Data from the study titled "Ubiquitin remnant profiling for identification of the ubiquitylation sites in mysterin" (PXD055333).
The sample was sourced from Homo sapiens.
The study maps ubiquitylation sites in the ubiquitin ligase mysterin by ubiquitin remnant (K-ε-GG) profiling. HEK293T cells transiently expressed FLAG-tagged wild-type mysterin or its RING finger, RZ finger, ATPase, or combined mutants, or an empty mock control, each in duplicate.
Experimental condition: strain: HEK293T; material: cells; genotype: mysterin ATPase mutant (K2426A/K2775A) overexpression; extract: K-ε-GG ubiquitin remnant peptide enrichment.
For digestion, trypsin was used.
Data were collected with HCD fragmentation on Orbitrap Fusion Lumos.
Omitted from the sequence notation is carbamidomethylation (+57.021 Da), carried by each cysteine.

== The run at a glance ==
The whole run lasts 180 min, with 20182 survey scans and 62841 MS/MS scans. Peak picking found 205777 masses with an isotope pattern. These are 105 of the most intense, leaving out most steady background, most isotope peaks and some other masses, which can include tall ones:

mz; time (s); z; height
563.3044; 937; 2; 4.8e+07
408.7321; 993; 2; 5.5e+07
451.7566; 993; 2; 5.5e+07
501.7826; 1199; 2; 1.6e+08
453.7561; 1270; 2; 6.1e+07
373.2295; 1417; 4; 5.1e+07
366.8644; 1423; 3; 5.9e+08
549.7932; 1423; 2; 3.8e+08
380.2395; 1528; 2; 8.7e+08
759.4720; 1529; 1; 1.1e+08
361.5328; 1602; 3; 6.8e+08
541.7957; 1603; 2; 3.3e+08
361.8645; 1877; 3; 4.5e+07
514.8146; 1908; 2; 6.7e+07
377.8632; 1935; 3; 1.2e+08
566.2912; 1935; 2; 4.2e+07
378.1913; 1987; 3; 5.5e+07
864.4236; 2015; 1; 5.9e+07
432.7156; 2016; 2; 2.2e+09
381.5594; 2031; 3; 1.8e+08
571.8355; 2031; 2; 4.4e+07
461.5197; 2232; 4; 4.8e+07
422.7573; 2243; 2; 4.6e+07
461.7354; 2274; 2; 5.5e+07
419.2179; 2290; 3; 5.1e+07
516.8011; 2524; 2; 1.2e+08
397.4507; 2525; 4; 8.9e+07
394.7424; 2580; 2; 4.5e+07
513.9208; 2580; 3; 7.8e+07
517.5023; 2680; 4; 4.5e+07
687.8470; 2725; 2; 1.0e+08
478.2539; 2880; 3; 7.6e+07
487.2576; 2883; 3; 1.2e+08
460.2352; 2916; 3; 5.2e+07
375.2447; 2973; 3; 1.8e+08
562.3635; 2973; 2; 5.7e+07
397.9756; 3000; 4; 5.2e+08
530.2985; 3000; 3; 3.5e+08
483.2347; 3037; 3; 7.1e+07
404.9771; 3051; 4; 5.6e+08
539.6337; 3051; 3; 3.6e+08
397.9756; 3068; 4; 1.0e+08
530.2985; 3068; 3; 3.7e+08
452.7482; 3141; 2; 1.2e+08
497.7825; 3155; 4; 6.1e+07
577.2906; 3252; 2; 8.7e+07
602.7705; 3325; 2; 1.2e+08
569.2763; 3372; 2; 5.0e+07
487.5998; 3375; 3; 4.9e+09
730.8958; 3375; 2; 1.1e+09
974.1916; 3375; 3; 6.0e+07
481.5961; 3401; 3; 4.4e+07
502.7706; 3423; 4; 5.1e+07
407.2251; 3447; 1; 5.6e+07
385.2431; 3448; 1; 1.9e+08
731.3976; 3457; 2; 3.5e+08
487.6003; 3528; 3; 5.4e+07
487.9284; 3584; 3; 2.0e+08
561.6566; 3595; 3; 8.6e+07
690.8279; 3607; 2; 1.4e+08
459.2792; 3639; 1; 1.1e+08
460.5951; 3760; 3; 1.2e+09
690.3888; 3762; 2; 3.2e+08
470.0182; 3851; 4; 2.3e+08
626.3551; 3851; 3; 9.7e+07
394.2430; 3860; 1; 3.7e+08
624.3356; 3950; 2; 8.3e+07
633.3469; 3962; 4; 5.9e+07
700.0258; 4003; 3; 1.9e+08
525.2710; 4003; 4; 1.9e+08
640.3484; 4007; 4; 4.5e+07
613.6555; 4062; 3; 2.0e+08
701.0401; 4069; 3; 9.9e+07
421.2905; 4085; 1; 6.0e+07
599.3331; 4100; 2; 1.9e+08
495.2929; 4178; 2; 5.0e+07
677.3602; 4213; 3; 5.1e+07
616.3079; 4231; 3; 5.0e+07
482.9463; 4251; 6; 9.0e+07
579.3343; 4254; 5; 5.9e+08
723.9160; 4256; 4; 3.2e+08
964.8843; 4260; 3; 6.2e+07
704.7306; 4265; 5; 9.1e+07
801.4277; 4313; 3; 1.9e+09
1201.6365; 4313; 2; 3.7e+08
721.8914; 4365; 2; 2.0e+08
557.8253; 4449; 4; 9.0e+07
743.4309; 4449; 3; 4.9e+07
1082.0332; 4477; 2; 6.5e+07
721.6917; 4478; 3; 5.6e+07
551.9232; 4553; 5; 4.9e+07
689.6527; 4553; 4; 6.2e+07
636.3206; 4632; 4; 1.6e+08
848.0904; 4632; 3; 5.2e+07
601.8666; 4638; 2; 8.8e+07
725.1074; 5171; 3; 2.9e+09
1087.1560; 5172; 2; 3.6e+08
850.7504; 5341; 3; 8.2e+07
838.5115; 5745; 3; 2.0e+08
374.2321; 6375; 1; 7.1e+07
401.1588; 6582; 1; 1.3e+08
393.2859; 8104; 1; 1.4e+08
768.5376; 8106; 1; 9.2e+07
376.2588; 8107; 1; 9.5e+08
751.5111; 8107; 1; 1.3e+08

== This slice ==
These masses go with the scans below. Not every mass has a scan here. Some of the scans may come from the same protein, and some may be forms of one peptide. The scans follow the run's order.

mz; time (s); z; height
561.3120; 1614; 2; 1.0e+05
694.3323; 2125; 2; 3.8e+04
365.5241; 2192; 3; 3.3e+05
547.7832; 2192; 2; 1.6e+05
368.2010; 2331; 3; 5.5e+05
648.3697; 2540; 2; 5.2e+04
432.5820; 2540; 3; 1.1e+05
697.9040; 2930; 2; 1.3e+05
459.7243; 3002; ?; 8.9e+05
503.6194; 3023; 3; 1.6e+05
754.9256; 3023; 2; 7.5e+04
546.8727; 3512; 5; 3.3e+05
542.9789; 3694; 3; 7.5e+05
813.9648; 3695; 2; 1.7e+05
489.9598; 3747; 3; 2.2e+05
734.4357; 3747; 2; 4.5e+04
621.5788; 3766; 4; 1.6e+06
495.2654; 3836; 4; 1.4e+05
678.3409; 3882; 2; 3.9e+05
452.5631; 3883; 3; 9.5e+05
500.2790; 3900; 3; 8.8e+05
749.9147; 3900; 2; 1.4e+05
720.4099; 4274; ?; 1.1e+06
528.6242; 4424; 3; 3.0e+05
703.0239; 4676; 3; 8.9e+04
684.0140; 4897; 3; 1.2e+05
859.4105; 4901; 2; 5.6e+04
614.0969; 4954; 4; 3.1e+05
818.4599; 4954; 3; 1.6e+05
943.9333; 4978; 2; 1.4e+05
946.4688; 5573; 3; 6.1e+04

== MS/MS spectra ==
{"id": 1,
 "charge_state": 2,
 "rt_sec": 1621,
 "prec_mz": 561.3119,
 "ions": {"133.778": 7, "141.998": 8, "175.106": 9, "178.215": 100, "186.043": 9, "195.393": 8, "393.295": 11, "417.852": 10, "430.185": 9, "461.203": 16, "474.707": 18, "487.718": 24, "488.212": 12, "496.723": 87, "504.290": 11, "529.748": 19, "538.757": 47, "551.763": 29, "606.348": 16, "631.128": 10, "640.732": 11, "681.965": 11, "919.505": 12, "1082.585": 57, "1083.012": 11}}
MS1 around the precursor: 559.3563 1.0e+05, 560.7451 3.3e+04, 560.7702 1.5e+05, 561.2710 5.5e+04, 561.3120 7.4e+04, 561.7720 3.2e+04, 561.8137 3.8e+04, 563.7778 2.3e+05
Proposed peptide: TTAK(+114.04)LSTSAK
Estimated confidence: low
Other candidates: TTAKLSTSAK(+114.04) (very low)
These differ only in where the modification sits.
Fragment matches (best match): a2 at 175.11, y6 at 606.35, y8 at 919.51

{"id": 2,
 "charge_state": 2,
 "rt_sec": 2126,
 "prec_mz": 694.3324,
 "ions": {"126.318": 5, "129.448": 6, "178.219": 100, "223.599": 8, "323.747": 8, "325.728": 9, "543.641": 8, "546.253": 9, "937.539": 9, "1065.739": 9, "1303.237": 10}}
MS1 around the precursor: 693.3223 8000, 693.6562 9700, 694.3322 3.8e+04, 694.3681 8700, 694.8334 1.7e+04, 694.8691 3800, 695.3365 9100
Proposed peptide: NSLQQGDVDGAQR
Estimated confidence: low
Fragment matches: y5 at 546.25

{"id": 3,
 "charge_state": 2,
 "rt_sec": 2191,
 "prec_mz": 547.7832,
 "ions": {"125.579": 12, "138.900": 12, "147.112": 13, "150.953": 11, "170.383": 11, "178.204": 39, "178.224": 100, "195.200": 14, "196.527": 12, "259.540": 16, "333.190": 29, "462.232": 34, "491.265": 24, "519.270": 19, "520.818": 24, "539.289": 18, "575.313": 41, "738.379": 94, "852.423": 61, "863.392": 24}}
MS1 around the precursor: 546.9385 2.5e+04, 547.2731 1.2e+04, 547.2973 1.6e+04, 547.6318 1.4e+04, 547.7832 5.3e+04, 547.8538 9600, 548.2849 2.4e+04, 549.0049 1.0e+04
Proposed peptide: K(+114.04)NYLETGR
Estimated confidence: very high
Fragment matches: y3 at 333.19, y4 at 462.23, y5 at 575.31, y6 at 738.38, y7 at 852.42

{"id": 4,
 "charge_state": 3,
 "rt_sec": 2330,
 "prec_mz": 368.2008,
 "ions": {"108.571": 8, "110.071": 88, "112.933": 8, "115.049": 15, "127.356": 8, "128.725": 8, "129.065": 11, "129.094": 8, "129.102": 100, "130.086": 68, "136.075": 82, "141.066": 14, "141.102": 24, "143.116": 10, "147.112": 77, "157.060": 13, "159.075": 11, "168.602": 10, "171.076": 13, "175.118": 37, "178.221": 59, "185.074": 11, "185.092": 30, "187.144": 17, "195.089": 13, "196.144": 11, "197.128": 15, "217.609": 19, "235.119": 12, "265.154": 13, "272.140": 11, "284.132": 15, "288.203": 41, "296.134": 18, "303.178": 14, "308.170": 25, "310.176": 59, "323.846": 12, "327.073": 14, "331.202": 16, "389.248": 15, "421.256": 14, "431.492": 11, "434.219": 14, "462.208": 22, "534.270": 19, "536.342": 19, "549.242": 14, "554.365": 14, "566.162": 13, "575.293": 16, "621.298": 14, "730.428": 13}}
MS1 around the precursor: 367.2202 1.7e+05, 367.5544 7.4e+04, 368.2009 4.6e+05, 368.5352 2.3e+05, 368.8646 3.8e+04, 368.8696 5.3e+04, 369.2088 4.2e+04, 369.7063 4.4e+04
Proposed peptide: unknown

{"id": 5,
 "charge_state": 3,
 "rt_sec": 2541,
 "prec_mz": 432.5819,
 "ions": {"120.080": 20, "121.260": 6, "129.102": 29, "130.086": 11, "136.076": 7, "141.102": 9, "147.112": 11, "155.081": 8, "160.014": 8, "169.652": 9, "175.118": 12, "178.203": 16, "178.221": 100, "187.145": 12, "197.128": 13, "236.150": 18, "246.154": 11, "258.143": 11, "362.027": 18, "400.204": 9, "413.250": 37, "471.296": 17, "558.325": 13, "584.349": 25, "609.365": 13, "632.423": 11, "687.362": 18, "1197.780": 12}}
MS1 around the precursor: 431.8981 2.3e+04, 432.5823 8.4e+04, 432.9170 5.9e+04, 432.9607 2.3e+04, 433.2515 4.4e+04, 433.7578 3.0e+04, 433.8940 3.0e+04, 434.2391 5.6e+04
Proposed peptide: K(+114.04)AVPVESPVQK
Estimated confidence: very high
Fragment matches: y1-H2O at 129.10, y1-NH3 at 130.09, y1 at 147.11, y4²⁺ at 236.15, y2-NH3 at 258.14, b3 at 413.25, y4 at 471.30, y5 at 558.33, b5 at 609.37, y6 at 687.36

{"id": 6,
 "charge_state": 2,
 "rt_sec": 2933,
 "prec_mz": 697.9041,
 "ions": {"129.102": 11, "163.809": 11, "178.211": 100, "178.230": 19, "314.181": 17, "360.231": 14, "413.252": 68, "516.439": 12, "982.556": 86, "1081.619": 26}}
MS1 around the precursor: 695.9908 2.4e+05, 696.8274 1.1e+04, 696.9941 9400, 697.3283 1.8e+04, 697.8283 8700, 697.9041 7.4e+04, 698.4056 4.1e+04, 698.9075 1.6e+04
Proposed peptide: K(+114.04)AVPVESPVQKV
Estimated confidence: low
Fragment matches: b2 at 314.18, b3 at 413.25, y9 at 982.56, y10 at 1081.62

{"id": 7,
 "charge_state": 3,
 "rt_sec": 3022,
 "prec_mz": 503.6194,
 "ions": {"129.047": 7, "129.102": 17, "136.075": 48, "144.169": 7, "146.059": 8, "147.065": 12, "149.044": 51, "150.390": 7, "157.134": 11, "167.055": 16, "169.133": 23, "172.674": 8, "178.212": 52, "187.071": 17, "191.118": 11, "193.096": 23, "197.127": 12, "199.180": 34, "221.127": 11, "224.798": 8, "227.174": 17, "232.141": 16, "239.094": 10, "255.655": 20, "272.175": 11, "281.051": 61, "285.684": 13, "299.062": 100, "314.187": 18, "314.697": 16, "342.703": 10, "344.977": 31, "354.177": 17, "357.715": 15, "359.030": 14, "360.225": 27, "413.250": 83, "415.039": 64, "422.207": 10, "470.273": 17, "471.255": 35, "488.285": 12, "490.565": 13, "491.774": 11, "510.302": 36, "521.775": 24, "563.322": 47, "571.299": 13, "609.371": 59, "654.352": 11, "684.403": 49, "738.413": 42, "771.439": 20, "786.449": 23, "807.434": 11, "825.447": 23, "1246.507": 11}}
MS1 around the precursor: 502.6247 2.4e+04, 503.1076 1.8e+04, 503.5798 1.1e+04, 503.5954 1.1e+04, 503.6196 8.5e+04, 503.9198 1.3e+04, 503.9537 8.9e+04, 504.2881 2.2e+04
Against scan 5, this peptide measures about 213.11 Da heavier. The peaks in common include scan 5's b3 and b5. Moved by the same mass, divided by the ion's charge: scan 5's y1 to 360.23 (y2 here), y4 to 684.40 (y5 here), y4²⁺ to 342.70 (y5²⁺ here), y5 to 771.44 (y6 here).
Proposed peptide: K(+114.04)AVPVESPVQK(+114.04)V
Estimated confidence: high
Fragment matches: b4²⁺ at 255.66, y5²⁺ at 342.70, y2 at 360.23, b3 at 413.25, y3-H2O at 470.27, y3-NH3 at 471.26, y3 at 488.29, b4 at 510.30, b5 at 609.37, y5 at 684.40, b6 at 738.41, y6 at 771.44, b7-H2O at 807.43, b7 at 825.45

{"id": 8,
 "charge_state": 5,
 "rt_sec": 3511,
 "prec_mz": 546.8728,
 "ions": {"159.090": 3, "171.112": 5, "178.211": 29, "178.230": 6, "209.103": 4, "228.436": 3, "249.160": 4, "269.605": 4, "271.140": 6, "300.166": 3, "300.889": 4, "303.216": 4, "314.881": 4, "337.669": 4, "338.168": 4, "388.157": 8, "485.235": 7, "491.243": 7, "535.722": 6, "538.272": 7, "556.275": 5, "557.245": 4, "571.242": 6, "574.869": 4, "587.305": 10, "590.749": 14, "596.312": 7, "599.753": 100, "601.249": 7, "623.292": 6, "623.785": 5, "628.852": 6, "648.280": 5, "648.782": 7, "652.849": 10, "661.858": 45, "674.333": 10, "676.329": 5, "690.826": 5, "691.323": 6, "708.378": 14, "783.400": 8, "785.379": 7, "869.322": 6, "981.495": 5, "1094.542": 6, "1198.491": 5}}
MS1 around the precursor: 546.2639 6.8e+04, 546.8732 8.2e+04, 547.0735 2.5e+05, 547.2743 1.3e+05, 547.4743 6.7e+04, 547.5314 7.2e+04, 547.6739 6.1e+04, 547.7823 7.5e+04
Proposed peptide: unassigned

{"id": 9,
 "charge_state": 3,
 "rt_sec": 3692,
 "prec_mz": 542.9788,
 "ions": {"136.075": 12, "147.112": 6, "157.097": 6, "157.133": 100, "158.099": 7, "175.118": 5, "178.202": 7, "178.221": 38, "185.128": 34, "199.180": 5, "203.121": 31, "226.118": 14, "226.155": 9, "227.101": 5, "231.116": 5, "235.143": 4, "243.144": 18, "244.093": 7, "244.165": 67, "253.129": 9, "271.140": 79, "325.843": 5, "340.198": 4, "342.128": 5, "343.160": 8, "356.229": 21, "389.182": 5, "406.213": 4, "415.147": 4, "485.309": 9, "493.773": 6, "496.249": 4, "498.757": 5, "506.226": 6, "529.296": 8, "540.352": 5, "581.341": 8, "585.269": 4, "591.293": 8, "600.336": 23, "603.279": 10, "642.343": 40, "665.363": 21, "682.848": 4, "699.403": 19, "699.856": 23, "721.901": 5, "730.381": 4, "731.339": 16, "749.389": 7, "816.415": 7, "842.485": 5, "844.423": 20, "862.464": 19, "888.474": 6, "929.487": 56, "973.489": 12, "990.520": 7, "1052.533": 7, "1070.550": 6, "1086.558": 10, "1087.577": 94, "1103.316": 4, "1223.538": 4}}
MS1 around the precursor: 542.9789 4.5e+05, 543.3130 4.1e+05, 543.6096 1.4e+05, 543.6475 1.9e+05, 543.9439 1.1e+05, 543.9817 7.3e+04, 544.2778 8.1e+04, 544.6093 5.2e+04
Proposed peptide: AIIK(+114.04)PQYVDQIPK
Estimated confidence: very high
Fragment matches: immonium Y at 136.08, y1 at 147.11, a2 at 157.13, b2 at 185.13, internal PQ at 226.12, y2-H2O at 226.16, internal DQ at 244.09, y2 at 244.17, internal K(+114.04)P at 340.20, internal VDQ at 343.16, internal IK(+114.04) at 356.23, internal PQY at 389.18, y4 at 485.31, internal QYVD at 506.23, b4 at 540.35, internal IK(+114.04)PQ at 581.34, y5 at 600.34, internal PQYVD at 603.28, y10²⁺ at 665.36, y6 at 699.40, y11²⁺ at 721.90, internal PQYVDQ at 731.34, y7 at 862.46, y8-NH3 at 973.49, y8 at 990.52, y9-NH3 at 1070.55, y9 at 1087.58

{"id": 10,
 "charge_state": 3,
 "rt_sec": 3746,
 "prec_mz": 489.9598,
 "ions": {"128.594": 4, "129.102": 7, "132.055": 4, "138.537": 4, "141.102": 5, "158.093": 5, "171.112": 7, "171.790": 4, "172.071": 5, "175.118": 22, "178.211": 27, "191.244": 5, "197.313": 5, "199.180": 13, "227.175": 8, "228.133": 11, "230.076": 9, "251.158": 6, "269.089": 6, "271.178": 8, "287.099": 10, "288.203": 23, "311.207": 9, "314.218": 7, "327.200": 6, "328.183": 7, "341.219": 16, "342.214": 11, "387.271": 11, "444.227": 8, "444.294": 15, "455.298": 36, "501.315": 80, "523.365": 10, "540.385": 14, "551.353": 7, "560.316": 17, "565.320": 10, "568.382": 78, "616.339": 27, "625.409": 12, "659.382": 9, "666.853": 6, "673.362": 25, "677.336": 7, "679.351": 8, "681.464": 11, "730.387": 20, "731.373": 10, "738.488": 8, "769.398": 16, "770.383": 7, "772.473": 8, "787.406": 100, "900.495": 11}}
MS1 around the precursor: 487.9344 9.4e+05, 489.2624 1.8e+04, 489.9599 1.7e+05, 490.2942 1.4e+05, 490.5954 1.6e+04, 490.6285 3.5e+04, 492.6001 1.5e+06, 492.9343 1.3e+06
Proposed peptide: K(+114.04)VLIIGGGDGGVLR
Estimated confidence: very high
Fragment matches: y1-NH3 at 158.09, internal IG at 171.11, internal GGG at 172.07, y1 at 175.12, internal LI-CO at 199.18, internal LI at 227.18, internal IGG at 228.13, internal GGD at 230.08, y5²⁺ at 251.16, y2-NH3 at 271.18, internal GGGD at 287.10, y2 at 288.20, a2 at 314.22, internal GGVL at 327.20, y7-H2O²⁺ at 328.18, internal IIGG at 341.22, b2 at 342.21, y3 at 387.27, y4 at 444.29, b3 at 455.30, y5 at 501.32, a4 at 540.39, b4-NH3 at 551.35, b4 at 568.38, y6 at 616.34, y7 at 673.36, b5 at 681.46, y8 at 730.39, b6 at 738.49, y9-H2O at 769.40, y9-NH3 at 770.38, y9 at 787.41, y10 at 900.50

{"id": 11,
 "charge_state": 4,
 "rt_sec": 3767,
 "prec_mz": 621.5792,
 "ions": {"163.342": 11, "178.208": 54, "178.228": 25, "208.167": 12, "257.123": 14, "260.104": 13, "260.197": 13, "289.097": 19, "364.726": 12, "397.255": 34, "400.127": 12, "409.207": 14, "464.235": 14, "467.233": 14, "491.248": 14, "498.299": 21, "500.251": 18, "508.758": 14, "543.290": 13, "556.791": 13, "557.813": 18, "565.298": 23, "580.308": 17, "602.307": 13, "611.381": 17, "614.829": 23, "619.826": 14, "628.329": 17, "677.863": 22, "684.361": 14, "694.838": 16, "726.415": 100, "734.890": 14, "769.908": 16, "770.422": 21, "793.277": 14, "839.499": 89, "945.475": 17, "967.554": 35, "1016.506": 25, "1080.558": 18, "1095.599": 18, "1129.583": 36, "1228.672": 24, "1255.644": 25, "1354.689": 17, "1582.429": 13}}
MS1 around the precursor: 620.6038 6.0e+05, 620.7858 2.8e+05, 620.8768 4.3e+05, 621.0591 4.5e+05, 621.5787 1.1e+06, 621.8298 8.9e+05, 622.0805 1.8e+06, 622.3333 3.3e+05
Proposed peptide: KDETK(+114.04)TQAIVCQQLDLTHLK
Estimated confidence: high
Other candidates: K(+114.04)DETKTQAIVCQQLDLTHLK (very low)
These differ only in where the modification sits.
Fragment matches (best match): internal QQ at 257.12, internal VC at 260.10, y2 at 260.20, internal CQ at 289.10, y3 at 397.26, b6²⁺ at 409.21, b7-H2O²⁺ at 464.24, y4 at 498.30, b8²⁺ at 508.76, internal K(+114.04)TQA at 543.29, b9-NH3²⁺ at 556.79, b9²⁺ at 565.30, y5 at 611.38, b10²⁺ at 614.83, y10²⁺ at 628.33, y11²⁺ at 677.86, b11²⁺ at 694.84, y6 at 726.42, y13²⁺ at 769.91, y7 at 839.50, b7 at 945.48, y8 at 967.55, b8 at 1016.51, y9 at 1095.60, b9 at 1129.58, b10 at 1228.67, y10 at 1255.64, y11 at 1354.69

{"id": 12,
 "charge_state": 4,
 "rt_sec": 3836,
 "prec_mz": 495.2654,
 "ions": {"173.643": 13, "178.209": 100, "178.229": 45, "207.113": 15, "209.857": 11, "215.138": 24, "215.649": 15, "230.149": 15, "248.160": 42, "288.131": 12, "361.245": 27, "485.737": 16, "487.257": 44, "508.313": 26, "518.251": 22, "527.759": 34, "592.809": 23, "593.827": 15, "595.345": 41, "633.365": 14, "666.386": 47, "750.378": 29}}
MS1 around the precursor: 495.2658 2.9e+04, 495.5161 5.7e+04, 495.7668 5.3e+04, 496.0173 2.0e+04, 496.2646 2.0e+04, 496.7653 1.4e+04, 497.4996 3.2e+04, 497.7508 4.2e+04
Proposed peptide: FNDK(+114.04)HITTLQASFLTK
Estimated confidence: high
Fragment matches: internal IT at 215.14, y2-H2O at 230.15, y2 at 248.16, y3 at 361.25, b7²⁺ at 485.74, y4 at 508.31, b8-NH3²⁺ at 527.76, b9²⁺ at 592.81, y5 at 595.35, y6 at 666.39

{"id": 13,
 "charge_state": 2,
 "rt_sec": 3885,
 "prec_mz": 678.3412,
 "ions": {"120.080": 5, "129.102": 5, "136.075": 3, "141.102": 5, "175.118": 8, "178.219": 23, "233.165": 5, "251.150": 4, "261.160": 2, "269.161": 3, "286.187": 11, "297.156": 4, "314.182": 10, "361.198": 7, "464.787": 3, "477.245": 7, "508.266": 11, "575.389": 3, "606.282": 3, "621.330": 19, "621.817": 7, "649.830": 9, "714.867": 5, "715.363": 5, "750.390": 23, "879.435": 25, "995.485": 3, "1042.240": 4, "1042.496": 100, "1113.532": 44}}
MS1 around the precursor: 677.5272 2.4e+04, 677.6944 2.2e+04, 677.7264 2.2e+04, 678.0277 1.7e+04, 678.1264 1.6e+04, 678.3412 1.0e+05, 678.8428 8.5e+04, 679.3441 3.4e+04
Proposed peptide: K(+114.04)AYEELFWR
Estimated confidence: very high
Fragment matches: immonium F at 120.08, immonium Y at 136.08, y1 at 175.12, internal LF-CO at 233.17, internal LF at 261.16, a2 at 286.19, b2-NH3 at 297.16, b2 at 314.18, y2 at 361.20, b3 at 477.25, y3 at 508.27, b4 at 606.28, y5 at 750.39, y6 at 879.44, b7 at 995.49, y7 at 1042.50, y8 at 1113.53

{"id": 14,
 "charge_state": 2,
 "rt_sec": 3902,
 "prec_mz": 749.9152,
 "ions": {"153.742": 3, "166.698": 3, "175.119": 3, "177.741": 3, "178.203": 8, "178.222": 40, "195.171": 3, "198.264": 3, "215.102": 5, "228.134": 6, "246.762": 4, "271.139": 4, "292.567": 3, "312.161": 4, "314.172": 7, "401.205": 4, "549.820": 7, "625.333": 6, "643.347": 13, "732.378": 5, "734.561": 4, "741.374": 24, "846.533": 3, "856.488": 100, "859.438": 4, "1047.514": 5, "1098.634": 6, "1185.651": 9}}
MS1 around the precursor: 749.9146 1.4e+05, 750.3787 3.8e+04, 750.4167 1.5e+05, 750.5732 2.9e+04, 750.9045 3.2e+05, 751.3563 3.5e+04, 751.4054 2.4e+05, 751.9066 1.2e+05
Proposed peptide: VDVSK(+114.04)PDLTAALR
Estimated confidence: high
Fragment matches: y1 at 175.12, b2 at 215.10, b3 at 314.17, b4 at 401.21, y9²⁺ at 549.82, b5-H2O at 625.33, b5 at 643.35, y8 at 856.49, y9 at 1098.63, y10 at 1185.65

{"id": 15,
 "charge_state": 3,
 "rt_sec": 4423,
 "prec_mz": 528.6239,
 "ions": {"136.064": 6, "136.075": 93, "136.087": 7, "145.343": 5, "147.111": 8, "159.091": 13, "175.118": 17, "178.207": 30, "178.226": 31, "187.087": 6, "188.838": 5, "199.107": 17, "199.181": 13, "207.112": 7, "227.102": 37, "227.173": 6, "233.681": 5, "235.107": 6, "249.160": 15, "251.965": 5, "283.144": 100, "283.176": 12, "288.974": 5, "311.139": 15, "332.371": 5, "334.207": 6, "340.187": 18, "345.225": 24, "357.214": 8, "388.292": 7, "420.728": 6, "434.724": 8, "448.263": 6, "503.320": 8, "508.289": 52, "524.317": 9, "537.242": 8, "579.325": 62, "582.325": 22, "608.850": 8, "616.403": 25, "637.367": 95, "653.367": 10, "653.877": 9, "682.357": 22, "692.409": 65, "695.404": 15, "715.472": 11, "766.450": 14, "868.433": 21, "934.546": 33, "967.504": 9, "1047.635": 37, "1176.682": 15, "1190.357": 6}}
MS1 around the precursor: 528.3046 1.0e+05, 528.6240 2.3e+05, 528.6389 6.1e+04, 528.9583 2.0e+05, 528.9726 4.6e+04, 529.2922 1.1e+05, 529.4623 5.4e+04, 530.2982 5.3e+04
Proposed peptide: FYPELK(+114.04)LAYAVR
Estimated confidence: very high
Fragment matches: immonium Y at 136.08, y1 at 175.12, internal PE-CO at 199.11, internal AY-CO at 207.11, internal PE at 227.10, internal AY at 235.11, a2 at 283.14, b2 at 311.14, internal PEL at 340.19, y3 at 345.23, y4 at 508.29, y8²⁺ at 524.32, b4 at 537.24, y5 at 579.33, internal PELK(+114.04) at 582.33, y10²⁺ at 637.37, y6 at 692.41, internal PELK(+114.04)L at 695.40, internal PELK(+114.04)LA at 766.45, y7 at 934.55, y8 at 1047.64, y9 at 1176.68

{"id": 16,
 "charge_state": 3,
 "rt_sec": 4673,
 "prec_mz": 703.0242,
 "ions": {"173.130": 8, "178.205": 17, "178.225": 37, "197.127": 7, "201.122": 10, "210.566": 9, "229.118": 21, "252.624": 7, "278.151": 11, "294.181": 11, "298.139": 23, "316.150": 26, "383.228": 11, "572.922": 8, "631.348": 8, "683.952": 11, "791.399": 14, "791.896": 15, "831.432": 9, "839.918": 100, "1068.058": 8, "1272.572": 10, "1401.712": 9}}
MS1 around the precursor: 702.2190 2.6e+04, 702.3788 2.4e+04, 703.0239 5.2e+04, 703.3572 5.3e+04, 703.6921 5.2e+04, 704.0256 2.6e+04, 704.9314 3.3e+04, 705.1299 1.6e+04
Proposed peptide: LDSLPPVIK(+114.04)FCTSAADMK
Estimated confidence: high
Fragment matches: internal PV at 197.13, a2 at 201.12, b2 at 229.12, y2 at 278.15, internal PPV at 294.18, b3-H2O at 298.14, b3 at 316.15, y13²⁺ at 791.40, y13²⁺ isotope at 791.90, y14²⁺ at 839.92, y10 at 1272.57

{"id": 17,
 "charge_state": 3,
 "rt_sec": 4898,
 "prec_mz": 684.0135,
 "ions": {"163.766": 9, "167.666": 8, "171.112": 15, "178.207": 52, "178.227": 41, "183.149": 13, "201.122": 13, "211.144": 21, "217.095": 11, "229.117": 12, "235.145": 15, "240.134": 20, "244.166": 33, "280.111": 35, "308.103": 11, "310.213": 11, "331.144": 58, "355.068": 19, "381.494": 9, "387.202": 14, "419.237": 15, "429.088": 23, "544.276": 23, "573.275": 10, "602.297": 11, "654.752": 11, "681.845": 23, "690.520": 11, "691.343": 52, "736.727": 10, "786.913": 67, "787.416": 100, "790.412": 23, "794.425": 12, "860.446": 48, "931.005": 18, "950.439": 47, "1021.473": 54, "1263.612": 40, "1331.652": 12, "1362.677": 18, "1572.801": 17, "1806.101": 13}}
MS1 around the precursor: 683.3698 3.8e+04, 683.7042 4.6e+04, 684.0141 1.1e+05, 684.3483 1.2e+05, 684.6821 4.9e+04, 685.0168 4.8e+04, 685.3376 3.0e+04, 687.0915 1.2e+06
Proposed peptide: GLCFPLVK(+114.04)ACVFGNEPK
Estimated confidence: very high
Fragment matches: b2 at 171.11, internal PL-CO at 183.15, internal PL at 211.14, y2 at 244.17, internal PLV at 310.21, b3 at 331.14, y5 at 544.28, y11²⁺ at 681.85, y6 at 691.34, y13²⁺ at 786.91, b7 at 787.42, y7 at 790.41, y14²⁺ at 860.45, y8 at 950.44, y9 at 1021.47, y10 at 1263.61, y11 at 1362.68, y13 at 1572.80

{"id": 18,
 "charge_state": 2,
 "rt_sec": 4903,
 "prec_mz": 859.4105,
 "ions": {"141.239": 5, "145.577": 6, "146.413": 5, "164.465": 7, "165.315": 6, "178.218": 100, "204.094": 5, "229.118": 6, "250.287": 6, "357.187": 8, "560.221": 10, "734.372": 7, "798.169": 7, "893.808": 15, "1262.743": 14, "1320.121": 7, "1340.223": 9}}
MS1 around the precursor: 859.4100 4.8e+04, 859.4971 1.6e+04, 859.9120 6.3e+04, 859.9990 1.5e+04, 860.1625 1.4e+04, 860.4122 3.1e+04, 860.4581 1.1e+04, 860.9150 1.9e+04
Proposed peptide: LDTDDLDEIEK(+114.04)IAN
Estimated confidence: low
Fragment matches: y2 at 204.09, b2 at 229.12, b5 at 560.22

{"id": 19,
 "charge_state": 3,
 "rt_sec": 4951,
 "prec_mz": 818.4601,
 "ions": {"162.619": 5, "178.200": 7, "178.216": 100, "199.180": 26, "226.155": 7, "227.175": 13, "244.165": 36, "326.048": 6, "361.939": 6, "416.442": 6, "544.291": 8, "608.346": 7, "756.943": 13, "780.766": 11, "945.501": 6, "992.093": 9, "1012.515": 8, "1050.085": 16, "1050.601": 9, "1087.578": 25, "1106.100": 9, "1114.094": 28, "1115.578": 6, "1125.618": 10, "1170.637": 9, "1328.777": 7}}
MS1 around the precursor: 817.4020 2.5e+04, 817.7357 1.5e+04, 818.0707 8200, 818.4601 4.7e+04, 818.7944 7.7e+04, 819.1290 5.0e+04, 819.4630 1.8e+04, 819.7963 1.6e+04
Proposed peptide: ILEDDLK(+114.04)AIIKPQYVDQIPK
Estimated confidence: high
Fragment matches: a2 at 199.18, y2-H2O at 226.16, b2 at 227.18, y2 at 244.17, y9²⁺ at 544.29, y10²⁺ at 608.35, y13²⁺ at 756.94, y19³⁺ at 780.77, b8 at 1012.52, y9 at 1087.58, y18²⁺ at 1114.09, b9 at 1125.62, y19²⁺ at 1170.64, y11 at 1328.78

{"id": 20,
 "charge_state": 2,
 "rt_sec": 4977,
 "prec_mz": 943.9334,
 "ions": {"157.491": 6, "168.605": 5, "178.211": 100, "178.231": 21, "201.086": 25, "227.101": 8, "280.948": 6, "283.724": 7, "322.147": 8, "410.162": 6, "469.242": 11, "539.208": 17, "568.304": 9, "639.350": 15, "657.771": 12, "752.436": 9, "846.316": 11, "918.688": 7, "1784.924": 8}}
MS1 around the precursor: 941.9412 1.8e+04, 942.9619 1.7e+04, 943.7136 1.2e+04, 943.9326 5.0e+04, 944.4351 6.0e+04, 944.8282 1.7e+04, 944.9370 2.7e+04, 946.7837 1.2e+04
Proposed peptide: (-17.03)-QSNPEFCPEK(+114.04)VALAEA
Estimated confidence: high
Fragment matches: y2-H2O at 201.09, b4 at 410.16, internal PEK(+114.04) at 469.24, b5 at 539.21, internal PEK(+114.04)VA at 639.35, b10²⁺ at 657.77, b7 at 846.32

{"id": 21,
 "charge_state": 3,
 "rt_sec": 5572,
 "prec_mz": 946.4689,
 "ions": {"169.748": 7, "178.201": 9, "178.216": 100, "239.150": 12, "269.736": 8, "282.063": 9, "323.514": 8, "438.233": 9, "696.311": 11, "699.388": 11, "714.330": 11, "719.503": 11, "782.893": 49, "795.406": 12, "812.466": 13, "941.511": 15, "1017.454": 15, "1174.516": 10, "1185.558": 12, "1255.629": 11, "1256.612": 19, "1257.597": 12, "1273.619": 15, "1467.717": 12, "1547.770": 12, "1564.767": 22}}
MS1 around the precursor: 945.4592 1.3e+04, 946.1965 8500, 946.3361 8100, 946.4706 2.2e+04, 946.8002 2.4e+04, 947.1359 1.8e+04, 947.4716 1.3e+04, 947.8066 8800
Proposed peptide: QKPNLGK(+114.04)YDDPPDWQEILTYFR
Estimated confidence: moderate
Other candidates: QK(+114.04)PNLGKYDDPPDWQEILTYFR (very low)
These differ only in where the modification sits.
Fragment matches (best match): b2-H2O at 239.15, y5 at 699.39, y12²⁺ at 782.89, y6 at 812.47, y7 at 941.51, y18²⁺ at 1185.56, y9 at 1255.63, b10-NH3 at 1256.61, b10 at 1273.62, b12 at 1467.72, y12-NH3 at 1547.77, y12 at 1564.77

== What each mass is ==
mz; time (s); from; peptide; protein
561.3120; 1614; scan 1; TTAK(+114.04)LSTSAK (uncertain); UBE2E3, if the peptide is right
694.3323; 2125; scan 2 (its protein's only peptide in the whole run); NSLQQGDVDGAQR (uncertain); PRRT2, if the peptide is right (rests on one peptide)
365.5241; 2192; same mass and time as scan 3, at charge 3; K(+114.04)NYLETGR; SLC35B2
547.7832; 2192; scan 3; K(+114.04)NYLETGR; SLC35B2
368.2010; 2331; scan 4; unassigned; -
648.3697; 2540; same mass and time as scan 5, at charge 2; K(+114.04)AVPVESPVQK; SLC35B2
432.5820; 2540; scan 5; K(+114.04)AVPVESPVQK; SLC35B2
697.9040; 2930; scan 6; K(+114.04)AVPVESPVQKV (uncertain); SLC35B2, if the peptide is right
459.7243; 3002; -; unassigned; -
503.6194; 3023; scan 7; K(+114.04)AVPVESPVQK(+114.04)V; SLC35B2
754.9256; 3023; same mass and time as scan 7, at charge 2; K(+114.04)AVPVESPVQK(+114.04)V; SLC35B2
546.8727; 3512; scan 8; unassigned; -
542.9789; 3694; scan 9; AIIK(+114.04)PQYVDQIPK; ABCE1
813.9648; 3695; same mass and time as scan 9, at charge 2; AIIK(+114.04)PQYVDQIPK; ABCE1
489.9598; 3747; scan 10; K(+114.04)VLIIGGGDGGVLR; SRM
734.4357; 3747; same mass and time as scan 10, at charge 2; K(+114.04)VLIIGGGDGGVLR; SRM
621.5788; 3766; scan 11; KDETK(+114.04)TQAIVCQQLDLTHLK (site uncertain); ABCE1
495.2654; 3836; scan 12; FNDK(+114.04)HITTLQASFLTK; RAB21
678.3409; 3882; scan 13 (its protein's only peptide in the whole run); K(+114.04)AYEELFWR; OTULINL (rests on one peptide)
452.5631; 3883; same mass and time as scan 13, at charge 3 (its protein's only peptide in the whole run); K(+114.04)AYEELFWR; OTULINL (rests on one peptide)
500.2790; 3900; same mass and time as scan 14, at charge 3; VDVSK(+114.04)PDLTAALR; VIM
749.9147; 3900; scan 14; VDVSK(+114.04)PDLTAALR; VIM
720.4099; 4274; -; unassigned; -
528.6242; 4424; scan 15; FYPELK(+114.04)LAYAVR; DDX19A (or a close relative)
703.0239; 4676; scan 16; LDSLPPVIK(+114.04)FCTSAADMK; NUP37
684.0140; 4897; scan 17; GLCFPLVK(+114.04)ACVFGNEPK; SLC35B2
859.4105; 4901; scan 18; LDTDDLDEIEK(+114.04)IAN (uncertain); DDX19A (or a close relative), if the peptide is right
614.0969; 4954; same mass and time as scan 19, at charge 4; ILEDDLK(+114.04)AIIKPQYVDQIPK; ABCE1
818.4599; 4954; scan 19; ILEDDLK(+114.04)AIIKPQYVDQIPK; ABCE1
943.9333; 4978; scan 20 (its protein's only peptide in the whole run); (-17.03)-QSNPEFCPEK(+114.04)VALAEA; TMEM248 (rests on one peptide)
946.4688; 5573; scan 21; QKPNLGK(+114.04)YDDPPDWQEILTYFR (site uncertain); ABCE1

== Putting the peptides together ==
- Scans 3, 5, 7 and 17: 4 peptides of Adenosine 3'-phospho 5'-phosphosulfate transporter 1 (SLC35B2, Q8TB61). These scans cover residues 63-87 and 421-432 of its 432 residues. Scan 6 may belong here too.
- Scans 9, 11, 19 and 21: 4 peptides of ATP-binding cassette sub-family E member 1 (ABCE1, P61221). These scans cover residues 127-148, 159-178 and 191-210 of its 599 residues.